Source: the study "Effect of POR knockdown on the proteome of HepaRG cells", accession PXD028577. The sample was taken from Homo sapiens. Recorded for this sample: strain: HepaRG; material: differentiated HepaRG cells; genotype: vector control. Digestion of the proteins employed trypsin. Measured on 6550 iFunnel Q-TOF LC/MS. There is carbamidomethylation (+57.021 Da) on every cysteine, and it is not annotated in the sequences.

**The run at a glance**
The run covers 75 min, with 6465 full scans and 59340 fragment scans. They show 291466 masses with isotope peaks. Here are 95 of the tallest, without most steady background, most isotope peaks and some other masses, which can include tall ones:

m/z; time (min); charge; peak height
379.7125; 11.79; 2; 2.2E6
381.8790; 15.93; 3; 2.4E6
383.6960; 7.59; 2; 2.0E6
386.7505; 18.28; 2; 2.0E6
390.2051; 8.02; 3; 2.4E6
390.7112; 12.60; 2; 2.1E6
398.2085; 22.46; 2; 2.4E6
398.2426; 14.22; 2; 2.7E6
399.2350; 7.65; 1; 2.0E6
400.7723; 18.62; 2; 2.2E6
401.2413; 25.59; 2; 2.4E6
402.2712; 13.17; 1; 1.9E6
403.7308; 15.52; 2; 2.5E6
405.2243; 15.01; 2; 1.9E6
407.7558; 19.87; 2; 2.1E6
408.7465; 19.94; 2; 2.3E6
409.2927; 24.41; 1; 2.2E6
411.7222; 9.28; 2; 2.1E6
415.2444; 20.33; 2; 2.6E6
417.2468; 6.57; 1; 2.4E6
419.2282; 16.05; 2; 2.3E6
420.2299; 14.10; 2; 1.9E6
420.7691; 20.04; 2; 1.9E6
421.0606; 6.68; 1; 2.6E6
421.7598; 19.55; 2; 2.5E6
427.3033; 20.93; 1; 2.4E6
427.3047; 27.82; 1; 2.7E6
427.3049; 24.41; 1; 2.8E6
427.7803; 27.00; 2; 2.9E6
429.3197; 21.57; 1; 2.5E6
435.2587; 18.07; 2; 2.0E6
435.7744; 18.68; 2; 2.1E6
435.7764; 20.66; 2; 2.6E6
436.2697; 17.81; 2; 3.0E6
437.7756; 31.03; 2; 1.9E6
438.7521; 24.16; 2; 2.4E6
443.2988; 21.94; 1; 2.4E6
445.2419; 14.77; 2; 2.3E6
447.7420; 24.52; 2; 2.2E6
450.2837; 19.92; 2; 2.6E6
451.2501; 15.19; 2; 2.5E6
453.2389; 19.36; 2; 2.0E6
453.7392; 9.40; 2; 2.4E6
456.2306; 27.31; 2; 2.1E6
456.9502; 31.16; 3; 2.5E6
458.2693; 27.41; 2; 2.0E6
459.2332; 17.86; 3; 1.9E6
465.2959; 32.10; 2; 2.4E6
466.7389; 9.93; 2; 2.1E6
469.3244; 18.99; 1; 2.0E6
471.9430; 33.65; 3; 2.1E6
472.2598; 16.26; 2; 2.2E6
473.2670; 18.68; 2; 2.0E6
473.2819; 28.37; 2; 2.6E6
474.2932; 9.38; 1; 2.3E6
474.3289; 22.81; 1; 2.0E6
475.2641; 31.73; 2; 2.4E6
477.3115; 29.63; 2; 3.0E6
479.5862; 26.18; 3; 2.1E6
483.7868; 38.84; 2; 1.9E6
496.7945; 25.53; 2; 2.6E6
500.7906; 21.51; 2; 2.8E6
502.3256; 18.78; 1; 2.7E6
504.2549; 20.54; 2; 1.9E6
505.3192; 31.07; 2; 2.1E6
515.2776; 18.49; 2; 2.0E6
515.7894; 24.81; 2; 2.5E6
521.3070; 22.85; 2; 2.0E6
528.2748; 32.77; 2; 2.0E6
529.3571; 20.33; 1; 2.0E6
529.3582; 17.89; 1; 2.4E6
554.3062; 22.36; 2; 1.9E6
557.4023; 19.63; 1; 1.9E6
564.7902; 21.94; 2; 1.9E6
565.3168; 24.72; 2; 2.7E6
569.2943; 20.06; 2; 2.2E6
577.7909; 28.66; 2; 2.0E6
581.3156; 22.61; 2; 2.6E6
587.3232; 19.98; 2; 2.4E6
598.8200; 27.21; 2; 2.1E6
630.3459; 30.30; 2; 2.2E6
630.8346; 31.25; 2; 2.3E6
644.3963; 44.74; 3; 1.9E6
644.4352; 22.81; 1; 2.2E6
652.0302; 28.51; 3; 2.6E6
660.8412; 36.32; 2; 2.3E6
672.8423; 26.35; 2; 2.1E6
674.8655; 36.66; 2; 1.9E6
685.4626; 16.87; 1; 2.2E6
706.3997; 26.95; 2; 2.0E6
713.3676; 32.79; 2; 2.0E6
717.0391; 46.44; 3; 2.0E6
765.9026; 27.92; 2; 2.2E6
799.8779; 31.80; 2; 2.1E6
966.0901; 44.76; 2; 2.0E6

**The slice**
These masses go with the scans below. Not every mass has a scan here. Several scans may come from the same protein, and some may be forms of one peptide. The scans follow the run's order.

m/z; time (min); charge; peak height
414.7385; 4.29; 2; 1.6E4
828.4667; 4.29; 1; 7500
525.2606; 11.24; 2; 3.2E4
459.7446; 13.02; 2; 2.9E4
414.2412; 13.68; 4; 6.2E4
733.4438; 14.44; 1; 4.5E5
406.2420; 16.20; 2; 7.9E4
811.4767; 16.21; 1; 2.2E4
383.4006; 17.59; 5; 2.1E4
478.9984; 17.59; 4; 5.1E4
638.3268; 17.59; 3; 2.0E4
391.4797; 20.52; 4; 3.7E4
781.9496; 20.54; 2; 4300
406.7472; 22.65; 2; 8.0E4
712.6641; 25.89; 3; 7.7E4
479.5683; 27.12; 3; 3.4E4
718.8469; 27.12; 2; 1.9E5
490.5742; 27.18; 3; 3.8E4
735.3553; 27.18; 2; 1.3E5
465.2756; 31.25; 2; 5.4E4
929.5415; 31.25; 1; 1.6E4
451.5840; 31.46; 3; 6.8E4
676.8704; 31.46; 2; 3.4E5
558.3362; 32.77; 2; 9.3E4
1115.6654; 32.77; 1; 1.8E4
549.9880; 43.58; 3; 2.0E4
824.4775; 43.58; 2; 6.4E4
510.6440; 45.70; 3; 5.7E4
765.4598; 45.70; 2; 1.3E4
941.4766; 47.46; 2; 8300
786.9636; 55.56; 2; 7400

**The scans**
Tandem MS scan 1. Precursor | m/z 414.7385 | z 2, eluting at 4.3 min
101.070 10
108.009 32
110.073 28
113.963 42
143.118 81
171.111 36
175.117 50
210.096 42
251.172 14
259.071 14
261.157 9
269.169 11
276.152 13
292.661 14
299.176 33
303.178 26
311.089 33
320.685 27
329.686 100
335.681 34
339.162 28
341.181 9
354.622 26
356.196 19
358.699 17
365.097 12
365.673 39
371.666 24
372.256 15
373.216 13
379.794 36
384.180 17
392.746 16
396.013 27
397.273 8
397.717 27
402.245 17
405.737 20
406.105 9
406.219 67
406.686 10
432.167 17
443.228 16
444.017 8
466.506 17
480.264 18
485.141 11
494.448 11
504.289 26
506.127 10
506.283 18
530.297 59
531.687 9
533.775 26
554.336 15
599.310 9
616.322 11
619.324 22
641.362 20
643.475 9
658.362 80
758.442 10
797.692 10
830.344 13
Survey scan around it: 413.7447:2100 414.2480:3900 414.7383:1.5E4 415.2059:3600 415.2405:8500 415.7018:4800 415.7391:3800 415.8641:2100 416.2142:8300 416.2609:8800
Annotation: 101.07 imm(Q); 143.12 a2; 171.11 b2; 175.12 y1; 299.18 b3; 303.18 y2; 329.69 y5^2; 402.25 y3; 405.74 precursor-18^2; 406.22 precursor-17^2; 530.30 y4; 658.36 y5
Proposed peptides:
- AVQQVQR: 95%
From: Proteasome maturation protein (POMP, Q9Y244)

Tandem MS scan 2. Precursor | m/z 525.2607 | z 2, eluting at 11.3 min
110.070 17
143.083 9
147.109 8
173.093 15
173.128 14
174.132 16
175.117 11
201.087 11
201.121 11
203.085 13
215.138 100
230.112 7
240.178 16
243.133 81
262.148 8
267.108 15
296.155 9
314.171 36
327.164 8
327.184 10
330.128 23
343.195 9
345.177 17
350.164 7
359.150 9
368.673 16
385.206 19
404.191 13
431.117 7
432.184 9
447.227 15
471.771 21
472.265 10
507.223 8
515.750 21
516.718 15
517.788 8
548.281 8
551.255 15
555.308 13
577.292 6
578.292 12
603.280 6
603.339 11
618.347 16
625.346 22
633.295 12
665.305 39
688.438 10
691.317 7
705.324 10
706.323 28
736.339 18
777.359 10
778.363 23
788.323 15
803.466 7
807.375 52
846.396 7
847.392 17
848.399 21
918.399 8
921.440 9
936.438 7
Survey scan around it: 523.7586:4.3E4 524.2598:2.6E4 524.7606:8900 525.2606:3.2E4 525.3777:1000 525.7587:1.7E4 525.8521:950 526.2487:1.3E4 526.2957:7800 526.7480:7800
Annotation: 143.08 AA internal; 173.09 EA-28 internal; 175.12 y1; 201.09 EA internal; 215.14 a2; 230.11 AAS internal; 243.13 b2; 314.17 b3; 368.67 y8^2; 385.21 b4; 404.19 y9^2; 447.23 y5; 603.28 b6; 665.31 y7; 736.34 y8; 807.38 y9; 918.40 y10-18
Proposed peptides:
- IEAASMSGAGR: 90%
From: Prolow-density lipoprotein receptor-related protein 1 (LRP1, Q07954)

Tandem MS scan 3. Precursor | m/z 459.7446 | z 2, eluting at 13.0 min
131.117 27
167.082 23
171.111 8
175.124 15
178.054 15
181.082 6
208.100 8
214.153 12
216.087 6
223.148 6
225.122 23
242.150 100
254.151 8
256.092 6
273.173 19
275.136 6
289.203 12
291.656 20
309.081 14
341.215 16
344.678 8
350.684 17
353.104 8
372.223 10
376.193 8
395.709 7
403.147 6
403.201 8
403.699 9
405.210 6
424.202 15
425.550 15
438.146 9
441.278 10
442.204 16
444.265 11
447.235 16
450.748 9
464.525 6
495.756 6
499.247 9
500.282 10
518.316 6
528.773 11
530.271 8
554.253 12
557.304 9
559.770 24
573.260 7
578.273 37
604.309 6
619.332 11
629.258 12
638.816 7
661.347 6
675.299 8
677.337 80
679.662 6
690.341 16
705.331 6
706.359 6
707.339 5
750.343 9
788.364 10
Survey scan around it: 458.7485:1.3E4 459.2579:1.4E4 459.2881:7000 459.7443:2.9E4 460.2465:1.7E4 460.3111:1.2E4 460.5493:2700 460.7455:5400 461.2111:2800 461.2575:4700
Annotation: 214.15 a2; 225.12 b2-17; 242.15 b2; 341.22 b3; 376.19 y3; 403.20 y7^2; 447.24 y4; 578.27 y5; 677.34 y6; 788.36 y7-17
Proposed peptides:
- LQVMANSR: 99%
From: Lysine--tRNA ligase (KARS1, Q15046)

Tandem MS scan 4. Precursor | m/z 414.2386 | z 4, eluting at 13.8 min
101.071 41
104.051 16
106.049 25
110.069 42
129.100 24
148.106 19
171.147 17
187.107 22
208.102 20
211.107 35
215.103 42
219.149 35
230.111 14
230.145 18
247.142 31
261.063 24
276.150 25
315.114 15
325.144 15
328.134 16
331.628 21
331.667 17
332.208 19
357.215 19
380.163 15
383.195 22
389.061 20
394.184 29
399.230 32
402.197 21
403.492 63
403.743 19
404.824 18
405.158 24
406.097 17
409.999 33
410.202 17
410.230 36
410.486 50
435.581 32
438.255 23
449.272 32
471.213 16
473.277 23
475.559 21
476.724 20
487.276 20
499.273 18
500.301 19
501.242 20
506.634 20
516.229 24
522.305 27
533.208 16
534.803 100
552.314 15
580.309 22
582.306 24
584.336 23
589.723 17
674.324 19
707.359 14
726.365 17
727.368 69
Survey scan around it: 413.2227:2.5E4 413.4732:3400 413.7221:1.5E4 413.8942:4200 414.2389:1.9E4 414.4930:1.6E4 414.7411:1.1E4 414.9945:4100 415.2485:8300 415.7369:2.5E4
Annotation: nothing assigned
Proposed peptides: none found

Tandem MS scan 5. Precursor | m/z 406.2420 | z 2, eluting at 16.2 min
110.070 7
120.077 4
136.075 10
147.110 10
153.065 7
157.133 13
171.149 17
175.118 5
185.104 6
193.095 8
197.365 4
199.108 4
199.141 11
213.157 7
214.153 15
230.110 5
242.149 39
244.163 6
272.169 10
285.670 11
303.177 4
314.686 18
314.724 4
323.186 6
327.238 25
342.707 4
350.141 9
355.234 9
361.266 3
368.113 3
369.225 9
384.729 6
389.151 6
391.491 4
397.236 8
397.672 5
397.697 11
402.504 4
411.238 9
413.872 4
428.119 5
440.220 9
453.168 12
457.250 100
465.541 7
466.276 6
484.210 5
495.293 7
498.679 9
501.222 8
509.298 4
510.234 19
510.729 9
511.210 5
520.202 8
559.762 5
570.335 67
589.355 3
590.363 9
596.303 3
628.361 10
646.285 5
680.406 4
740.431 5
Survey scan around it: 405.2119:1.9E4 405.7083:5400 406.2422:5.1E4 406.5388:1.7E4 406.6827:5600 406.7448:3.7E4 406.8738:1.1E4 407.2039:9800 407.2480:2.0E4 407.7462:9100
Annotation: 175.12 y1; 214.15 a3; 242.15 b3; 272.17 y2; 285.67 y5^2; 327.24 a4; 355.23 b4; 397.24 precursor-18^2; 440.22 y4-17; 457.25 y4; 570.34 y5; 740.43 y7
Proposed peptides:
- AGLLGQPR: 99%
From: Mitochondrial import inner membrane translocase subunit Tim9 (TIMM9, Q9Y5J7)

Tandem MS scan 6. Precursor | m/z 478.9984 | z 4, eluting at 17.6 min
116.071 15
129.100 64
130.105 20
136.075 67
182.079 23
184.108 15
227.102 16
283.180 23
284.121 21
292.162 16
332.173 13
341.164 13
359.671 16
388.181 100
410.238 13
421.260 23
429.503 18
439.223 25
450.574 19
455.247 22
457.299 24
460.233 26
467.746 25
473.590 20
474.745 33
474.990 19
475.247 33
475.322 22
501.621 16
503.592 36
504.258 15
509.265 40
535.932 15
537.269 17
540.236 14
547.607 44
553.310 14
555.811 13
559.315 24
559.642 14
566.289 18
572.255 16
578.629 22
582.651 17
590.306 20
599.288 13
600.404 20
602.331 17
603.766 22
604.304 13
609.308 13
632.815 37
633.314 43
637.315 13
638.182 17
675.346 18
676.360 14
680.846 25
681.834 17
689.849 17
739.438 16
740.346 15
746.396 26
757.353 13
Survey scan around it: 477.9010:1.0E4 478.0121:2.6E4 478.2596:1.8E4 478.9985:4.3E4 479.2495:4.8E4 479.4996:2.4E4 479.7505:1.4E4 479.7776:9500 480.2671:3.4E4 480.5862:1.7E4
Annotation: 136.08 imm(Y); 182.08 y1; 292.16 y2-18; 359.67 b7-18^2; 388.18 b4; 439.22 y3; 474.75 precursor-17^4; 509.27 y13^3; 547.61 y14^3; 590.31 y15^3; 599.29 b6; 604.30 b11^2; 609.31 y16^3; 632.82 b12^2; 633.31 b12^2+i; 680.85 b13-17^2
Proposed peptides:
- SGKDPNHFRPAGLPEKY: 99%
From: Serum amyloid A-1 protein (SAA1, P0DJI8)

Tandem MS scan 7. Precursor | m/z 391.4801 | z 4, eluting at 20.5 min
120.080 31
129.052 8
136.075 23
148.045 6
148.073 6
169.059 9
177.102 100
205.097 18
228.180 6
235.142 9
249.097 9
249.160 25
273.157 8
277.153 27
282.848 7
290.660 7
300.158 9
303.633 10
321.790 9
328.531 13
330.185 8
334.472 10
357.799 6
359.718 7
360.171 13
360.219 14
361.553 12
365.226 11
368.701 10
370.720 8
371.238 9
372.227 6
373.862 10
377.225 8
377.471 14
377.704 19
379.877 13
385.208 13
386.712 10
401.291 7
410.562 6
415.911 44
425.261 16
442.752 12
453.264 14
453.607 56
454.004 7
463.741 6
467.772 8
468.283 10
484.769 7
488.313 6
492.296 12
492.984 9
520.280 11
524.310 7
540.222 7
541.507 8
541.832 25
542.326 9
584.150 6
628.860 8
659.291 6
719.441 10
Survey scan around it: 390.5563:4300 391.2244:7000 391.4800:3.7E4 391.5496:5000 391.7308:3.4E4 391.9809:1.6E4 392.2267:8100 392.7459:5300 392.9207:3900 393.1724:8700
Annotation: 120.08 imm(F); 136.08 imm(Y); 177.10 a2; 205.10 b2; 249.16 IY-28 internal; 277.15 IY internal; 282.85 y7^3; 328.53 y8^3; 359.72 y6^2; 361.55 y9^3; 365.23 VHK internal; 377.23 y12^4; 415.91 y10^3; 425.26 y3; 453.61 y11^3; 492.30 y8^2; 520.28 b9^2; 541.83 y9^2
Proposed peptides:
- GFIYVHKPPVHIR: 99%
From: FACT complex subunit SSRP1 (SSRP1, Q08945)

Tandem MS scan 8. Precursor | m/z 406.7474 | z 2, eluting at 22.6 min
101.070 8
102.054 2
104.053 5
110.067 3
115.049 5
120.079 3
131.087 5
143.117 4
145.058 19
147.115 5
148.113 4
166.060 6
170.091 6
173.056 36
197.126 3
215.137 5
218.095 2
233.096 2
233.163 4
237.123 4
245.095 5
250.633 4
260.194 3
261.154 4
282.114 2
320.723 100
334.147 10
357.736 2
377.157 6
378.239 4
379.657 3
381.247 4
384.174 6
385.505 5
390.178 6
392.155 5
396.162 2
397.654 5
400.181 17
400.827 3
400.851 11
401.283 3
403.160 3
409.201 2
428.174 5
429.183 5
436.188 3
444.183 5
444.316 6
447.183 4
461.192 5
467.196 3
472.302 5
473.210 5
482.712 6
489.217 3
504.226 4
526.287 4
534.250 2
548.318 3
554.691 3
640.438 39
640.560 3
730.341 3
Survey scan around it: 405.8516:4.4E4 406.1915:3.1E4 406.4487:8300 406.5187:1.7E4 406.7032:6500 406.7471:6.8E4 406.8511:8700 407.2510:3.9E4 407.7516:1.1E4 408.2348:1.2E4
Annotation: nothing assigned
Proposed peptides: unassigned

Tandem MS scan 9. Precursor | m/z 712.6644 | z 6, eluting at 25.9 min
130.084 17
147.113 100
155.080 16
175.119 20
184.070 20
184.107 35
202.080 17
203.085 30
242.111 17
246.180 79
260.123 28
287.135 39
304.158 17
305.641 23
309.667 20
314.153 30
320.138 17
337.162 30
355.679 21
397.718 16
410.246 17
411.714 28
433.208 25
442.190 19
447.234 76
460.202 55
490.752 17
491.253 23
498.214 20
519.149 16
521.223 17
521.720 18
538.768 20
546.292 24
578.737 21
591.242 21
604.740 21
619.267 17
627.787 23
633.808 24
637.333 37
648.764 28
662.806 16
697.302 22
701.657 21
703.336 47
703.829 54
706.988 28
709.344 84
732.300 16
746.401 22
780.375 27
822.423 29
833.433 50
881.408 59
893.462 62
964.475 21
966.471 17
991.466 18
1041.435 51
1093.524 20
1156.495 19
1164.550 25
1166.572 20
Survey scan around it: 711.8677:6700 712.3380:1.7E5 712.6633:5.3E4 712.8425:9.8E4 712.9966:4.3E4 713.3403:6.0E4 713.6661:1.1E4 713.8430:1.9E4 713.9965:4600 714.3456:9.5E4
Annotation: nothing assigned
Proposed peptides: not identified
A peptide near this m/z would explain some peaks: TGTAEMSSILEER, charge 2, m/z 712.34; its peaks: 175.12 y1; 260.12 b3; 433.21 y3; 460.20 b5; 546.29 y4; 591.24 b6; 746.40 y6; 833.43 y7; 964.48 y8; 1093.52 y9; 1164.55 y10

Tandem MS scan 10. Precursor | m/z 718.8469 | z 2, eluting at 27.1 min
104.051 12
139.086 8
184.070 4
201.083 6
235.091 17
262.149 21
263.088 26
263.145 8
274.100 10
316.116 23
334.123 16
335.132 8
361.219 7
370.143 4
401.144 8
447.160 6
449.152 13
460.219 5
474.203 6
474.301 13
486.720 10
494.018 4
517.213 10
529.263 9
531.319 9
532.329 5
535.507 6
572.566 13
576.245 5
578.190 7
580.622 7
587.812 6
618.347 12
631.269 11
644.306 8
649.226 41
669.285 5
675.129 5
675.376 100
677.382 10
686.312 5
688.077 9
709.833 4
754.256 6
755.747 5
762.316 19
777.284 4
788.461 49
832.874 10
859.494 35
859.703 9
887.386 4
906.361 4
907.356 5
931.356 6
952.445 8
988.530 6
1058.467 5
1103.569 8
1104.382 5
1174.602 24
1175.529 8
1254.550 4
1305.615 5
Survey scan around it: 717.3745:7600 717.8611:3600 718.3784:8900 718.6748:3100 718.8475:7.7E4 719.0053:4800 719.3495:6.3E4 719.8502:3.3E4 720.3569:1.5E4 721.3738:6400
Annotation: 104.05 imm(M); 235.09 a2; 262.15 y2; 263.09 b2; 316.12 b3-18; 334.12 b3; 361.22 y3; 449.15 b4; 474.30 y4; 531.32 y5; 578.19 b5; 587.81 y12^2; 618.35 y6; 644.31 y13-18^2; 649.23 b6; 675.38 y7; 709.83 precursor-18^2; 762.32 b7; 788.46 y8; 859.49 y9; 906.36 b9; 988.53 y10; 1058.47 b11-18; 1103.57 y11; 1174.60 y12; 1175.53 b12; 1305.62 y13
Proposed peptides:
- MMADEALGSGLVSR: 99%
From: Delta(3,5)-Delta(2,4)-dienoyl-CoA isomerase, mitochondrial (ECH1, Q13011)

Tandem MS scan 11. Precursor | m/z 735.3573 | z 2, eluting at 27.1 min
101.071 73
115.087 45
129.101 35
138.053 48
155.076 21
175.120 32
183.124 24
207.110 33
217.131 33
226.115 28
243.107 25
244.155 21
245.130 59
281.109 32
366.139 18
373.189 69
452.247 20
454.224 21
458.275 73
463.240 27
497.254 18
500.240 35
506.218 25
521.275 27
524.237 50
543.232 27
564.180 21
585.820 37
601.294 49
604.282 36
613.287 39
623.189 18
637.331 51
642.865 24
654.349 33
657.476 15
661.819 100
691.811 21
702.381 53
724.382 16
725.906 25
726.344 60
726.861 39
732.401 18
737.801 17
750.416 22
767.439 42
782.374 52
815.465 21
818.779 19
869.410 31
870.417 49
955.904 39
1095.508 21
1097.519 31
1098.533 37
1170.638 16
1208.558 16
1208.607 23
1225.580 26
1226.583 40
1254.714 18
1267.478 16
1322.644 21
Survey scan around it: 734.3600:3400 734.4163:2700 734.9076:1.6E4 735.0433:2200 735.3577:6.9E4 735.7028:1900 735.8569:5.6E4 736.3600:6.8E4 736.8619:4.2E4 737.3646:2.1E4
Annotation: 101.07 imm(Q); 175.12 y1; 217.13 a2; 245.13 b2; 373.19 b3; 601.29 b5; 604.28 y11-18^2; 613.29 y11^2; 661.82 y12^2; 726.34 precursor-18^2; 782.37 y7; 869.41 y8; 1097.52 y10; 1208.56 b11; 1225.58 y11; 1322.64 y12
Proposed peptides:
- FPQLDSTSFANSR: 99%
From: Fatty acid synthase (FASN, P49327)

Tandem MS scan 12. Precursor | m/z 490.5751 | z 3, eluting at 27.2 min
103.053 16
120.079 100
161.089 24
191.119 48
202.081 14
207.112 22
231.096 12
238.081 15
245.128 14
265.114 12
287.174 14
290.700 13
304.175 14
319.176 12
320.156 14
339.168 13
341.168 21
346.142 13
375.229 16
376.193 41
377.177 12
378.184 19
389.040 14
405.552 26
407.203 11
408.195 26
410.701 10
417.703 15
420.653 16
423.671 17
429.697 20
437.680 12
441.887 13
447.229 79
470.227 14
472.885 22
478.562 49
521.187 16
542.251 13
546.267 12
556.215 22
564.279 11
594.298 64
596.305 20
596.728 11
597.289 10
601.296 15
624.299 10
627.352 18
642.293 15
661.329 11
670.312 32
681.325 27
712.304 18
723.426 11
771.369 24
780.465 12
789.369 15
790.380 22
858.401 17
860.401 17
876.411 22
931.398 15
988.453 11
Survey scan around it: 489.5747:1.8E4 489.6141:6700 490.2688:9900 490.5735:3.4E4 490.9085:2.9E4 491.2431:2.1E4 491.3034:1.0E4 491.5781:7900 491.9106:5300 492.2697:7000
Annotation: 120.08 imm(F); 245.13 b2; 341.17 y6^2; 376.19 y3; 447.23 y4; 594.30 y5; 601.30 b5; 670.31 b6-18; 681.33 y6; 771.37 b7-18; 789.37 b7; 858.40 b8-18; 876.41 b8
Proposed peptides:
- FPQLDSTSFANSR: 90%
From: Fatty acid synthase (FASN, P49327)

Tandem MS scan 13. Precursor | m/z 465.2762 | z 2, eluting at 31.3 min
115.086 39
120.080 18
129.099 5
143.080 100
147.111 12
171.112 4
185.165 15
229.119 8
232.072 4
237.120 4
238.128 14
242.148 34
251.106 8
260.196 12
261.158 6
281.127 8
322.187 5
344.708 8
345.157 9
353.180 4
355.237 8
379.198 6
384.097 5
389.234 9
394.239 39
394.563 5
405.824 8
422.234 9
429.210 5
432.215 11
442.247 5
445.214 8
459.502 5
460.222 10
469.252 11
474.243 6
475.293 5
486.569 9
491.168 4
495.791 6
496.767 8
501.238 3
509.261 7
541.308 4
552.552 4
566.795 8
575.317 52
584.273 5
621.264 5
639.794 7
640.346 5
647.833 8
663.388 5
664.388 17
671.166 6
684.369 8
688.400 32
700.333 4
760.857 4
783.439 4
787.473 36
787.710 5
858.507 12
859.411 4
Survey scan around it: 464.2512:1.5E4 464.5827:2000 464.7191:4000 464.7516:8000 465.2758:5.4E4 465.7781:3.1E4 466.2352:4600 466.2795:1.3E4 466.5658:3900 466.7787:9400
Annotation: 115.09 a2; 143.08 b2; 147.11 y1; 171.11 AV internal; 242.15 b3; 260.20 y2; 344.71 y5^2; 355.24 b4; 389.23 y3; 394.24 y6^2; 429.21 LWE internal; 541.31 b5; 575.32 y4; 688.40 y5; 783.44 b7; 787.47 y6; 858.51 y7
Proposed peptides:
- AAVLWELK: 99%
From: Alcohol dehydrogenase 1A (ADH1A, P07327) (or a close relative)

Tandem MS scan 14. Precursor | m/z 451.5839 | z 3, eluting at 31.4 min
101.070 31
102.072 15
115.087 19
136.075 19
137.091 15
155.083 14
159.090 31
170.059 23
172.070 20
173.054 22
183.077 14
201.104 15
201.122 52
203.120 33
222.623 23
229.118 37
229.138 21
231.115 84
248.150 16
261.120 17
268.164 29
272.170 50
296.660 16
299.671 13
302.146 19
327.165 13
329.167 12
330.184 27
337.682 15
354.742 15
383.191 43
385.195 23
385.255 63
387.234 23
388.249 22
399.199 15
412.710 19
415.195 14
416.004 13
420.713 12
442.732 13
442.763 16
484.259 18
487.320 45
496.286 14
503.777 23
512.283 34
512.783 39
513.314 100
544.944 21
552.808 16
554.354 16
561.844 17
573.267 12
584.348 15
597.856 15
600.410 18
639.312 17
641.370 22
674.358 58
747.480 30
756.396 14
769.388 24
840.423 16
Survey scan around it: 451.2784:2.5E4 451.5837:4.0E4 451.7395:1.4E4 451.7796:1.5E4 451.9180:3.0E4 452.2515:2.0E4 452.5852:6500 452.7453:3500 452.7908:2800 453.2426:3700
Annotation: 101.07 imm(Q); 203.12 a2; 231.12 b2; 268.16 PGL internal; 272.17 y2; 330.18 b3; 383.19 PGLD internal; 385.26 y3; 484.26 b5; 496.29 y4-17; 512.28 y10^2; 512.78 y10^2+i; 513.31 y4; 552.81 y11-18^2; 584.35 y5; 641.37 y6; 756.40 y7; 769.39 b8; 840.42 b9
Proposed peptides:
- MVVPGLDGAQIPR: 99%
From: Fatty acid synthase (FASN, P49327)

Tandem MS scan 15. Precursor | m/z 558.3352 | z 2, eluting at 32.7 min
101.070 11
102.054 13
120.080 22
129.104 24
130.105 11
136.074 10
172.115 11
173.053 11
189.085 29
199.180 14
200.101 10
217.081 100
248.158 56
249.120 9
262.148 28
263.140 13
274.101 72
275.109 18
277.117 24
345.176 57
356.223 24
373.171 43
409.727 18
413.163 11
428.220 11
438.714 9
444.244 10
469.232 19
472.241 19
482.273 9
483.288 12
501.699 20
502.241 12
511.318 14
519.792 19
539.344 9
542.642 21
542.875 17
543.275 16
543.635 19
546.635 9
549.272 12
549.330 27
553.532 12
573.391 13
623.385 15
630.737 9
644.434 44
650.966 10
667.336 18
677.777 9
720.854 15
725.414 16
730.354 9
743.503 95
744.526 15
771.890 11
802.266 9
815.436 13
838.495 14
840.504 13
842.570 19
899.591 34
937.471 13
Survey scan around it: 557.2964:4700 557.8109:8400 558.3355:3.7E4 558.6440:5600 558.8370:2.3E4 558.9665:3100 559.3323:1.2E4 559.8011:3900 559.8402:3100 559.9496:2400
Annotation: 102.05 imm(E); 129.10 y1-18; 189.09 a2; 217.08 b2; 248.16 y2; 274.10 b3; 345.18 a4; 373.17 b4; 444.24 a5; 472.24 b5; 543.28 b6; 549.33 precursor-18^2; 573.39 y5; 644.43 y6; 743.50 y7; 842.57 y8; 899.59 y9
Proposed peptides:
- SEGVVAVLLTK: 99%
From: Fatty acid synthase (FASN, P49327)

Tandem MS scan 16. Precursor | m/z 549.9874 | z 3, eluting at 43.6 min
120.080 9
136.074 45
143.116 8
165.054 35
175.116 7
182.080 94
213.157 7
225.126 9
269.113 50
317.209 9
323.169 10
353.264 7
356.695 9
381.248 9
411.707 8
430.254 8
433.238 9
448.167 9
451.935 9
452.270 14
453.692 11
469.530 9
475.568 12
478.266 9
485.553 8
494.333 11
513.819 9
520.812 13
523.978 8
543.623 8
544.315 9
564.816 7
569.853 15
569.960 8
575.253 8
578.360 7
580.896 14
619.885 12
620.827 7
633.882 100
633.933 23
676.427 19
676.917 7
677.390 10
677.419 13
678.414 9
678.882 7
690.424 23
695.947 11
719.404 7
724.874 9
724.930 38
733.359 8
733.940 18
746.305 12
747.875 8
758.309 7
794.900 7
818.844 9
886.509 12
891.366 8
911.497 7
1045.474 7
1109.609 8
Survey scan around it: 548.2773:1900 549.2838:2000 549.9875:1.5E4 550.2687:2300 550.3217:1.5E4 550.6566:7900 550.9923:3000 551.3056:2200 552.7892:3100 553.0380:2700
Annotation: 136.07 imm(Y); 182.08 y1; 269.11 y2; 381.25 b4; 494.33 b5; 544.32 precursor-17^3; 569.85 b11^2; 633.88 b12^2; 678.41 b7; 690.42 b13^2; 719.40 y13^2; 724.93 b14-18^2; 733.94 b14^2
Proposed peptides:
- IPGLLSPHPLLQLSY: 99%
From: Fatty acid synthase (FASN, P49327)

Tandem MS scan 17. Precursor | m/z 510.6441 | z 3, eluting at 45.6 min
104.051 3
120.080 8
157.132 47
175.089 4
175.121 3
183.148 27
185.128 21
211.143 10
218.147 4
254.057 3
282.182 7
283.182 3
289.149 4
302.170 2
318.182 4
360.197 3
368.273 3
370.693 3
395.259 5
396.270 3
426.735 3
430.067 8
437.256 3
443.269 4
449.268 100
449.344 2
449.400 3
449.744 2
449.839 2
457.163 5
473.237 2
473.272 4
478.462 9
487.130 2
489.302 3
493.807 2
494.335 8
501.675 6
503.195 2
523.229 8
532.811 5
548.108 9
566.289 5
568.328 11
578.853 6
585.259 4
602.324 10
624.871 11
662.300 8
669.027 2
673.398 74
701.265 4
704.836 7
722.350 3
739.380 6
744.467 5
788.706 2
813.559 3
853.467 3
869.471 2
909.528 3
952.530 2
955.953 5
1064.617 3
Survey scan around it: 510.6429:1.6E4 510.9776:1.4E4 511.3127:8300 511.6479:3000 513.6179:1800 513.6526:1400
Annotation: 157.13 a2; 175.12 y1; 185.13 b2; 282.18 b3; 360.20 y4; 395.26 b4; 426.74 y8^2; 449.27 y13^3; 494.34 PLALV internal; 532.81 y10^2; 568.33 y11^2; 602.32 y6; 624.87 y12^2; 673.40 y13^2; 722.35 y7-17; 739.38 y7; 1064.62 y10
Proposed peptides:
- ALPLALVLHELGAGR: 99%
From: Thymidine phosphorylase (TYMP, P19971)

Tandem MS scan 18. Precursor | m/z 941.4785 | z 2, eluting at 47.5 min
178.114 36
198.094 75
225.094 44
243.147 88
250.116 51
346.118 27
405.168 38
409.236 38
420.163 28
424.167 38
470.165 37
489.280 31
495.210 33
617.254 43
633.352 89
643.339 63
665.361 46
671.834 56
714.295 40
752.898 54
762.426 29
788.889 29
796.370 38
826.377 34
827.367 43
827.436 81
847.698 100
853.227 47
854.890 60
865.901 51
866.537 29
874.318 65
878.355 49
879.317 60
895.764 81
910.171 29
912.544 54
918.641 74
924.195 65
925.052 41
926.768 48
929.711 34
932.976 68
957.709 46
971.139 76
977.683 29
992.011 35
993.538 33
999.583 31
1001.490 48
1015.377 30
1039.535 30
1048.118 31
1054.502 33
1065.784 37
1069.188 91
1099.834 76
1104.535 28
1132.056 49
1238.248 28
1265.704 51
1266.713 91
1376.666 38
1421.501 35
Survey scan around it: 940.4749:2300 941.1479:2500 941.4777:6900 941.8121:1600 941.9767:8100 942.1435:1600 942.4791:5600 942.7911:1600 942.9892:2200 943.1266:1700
Annotation: 470.17 b4; 633.35 y10^2; 714.30 b6; 827.37 b7; 1265.70 y10; 1376.67 b11
Proposed peptides:
- CPTQ[Ammonia-loss]FPLILWHPYAR: 40%
From: Protein Niban 2 (NIBAN2, Q96TA1), if the peptide is right

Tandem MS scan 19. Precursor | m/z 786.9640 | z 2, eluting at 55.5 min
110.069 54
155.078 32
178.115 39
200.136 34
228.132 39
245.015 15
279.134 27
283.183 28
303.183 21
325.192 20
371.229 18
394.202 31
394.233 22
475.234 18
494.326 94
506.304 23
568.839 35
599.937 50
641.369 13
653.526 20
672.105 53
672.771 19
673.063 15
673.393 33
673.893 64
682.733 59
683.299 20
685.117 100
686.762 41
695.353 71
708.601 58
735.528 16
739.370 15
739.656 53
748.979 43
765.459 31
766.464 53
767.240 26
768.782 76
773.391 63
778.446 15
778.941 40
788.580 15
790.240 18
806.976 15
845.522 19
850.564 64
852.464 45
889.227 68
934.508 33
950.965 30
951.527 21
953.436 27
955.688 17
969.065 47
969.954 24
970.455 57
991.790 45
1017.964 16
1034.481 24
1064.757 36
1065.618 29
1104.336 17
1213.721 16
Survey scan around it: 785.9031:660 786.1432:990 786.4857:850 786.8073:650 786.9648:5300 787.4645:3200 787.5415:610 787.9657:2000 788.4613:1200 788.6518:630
Annotation: nothing assigned
Proposed peptides: unknown

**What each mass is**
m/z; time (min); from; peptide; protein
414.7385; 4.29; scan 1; AVQQVQR; POMP
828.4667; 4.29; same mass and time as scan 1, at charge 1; AVQQVQR; POMP
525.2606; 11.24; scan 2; IEAASMSGAGR; LRP1
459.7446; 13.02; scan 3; LQVMANSR; KARS1
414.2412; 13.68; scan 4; unknown; -
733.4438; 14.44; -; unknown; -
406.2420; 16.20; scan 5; AGLLGQPR; TIMM9
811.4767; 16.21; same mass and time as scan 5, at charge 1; AGLLGQPR; TIMM9
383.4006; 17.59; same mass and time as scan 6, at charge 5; SGKDPNHFRPAGLPEKY; SAA1
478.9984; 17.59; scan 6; SGKDPNHFRPAGLPEKY; SAA1
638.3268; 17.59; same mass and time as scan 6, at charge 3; SGKDPNHFRPAGLPEKY; SAA1
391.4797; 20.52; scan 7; GFIYVHKPPVHIR; SSRP1
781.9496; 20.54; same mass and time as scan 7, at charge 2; GFIYVHKPPVHIR; SSRP1
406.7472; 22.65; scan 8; unknown; -
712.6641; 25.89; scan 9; unknown; -
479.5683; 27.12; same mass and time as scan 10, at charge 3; MMADEALGSGLVSR; ECH1
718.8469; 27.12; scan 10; MMADEALGSGLVSR; ECH1
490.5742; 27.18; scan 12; FPQLDSTSFANSR; FASN
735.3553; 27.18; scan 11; FPQLDSTSFANSR; FASN
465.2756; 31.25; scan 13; AAVLWELK; ADH1A (or a close relative)
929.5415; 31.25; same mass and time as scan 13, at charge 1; AAVLWELK; ADH1A (or a close relative)
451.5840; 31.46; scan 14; MVVPGLDGAQIPR; FASN
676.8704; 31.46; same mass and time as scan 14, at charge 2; MVVPGLDGAQIPR; FASN
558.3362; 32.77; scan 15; SEGVVAVLLTK; FASN
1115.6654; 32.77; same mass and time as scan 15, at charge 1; SEGVVAVLLTK; FASN
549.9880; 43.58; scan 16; IPGLLSPHPLLQLSY; FASN
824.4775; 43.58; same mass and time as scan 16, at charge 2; IPGLLSPHPLLQLSY; FASN
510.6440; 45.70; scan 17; ALPLALVLHELGAGR; TYMP
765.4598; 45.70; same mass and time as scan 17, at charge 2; ALPLALVLHELGAGR; TYMP
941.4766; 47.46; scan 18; CPTQ[Ammonia-loss]FPLILWHPYAR (only a guess); NIBAN2, if the peptide is right
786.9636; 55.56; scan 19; unknown; -

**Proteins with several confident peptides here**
- Scans 11, 12, 14, 15 and 16: 4 peptides of Fatty acid synthase (FASN, P49327). These scans cover residues 225-235, 1159-1171, 1256-1270 and 1712-1724 of its 2511 residues.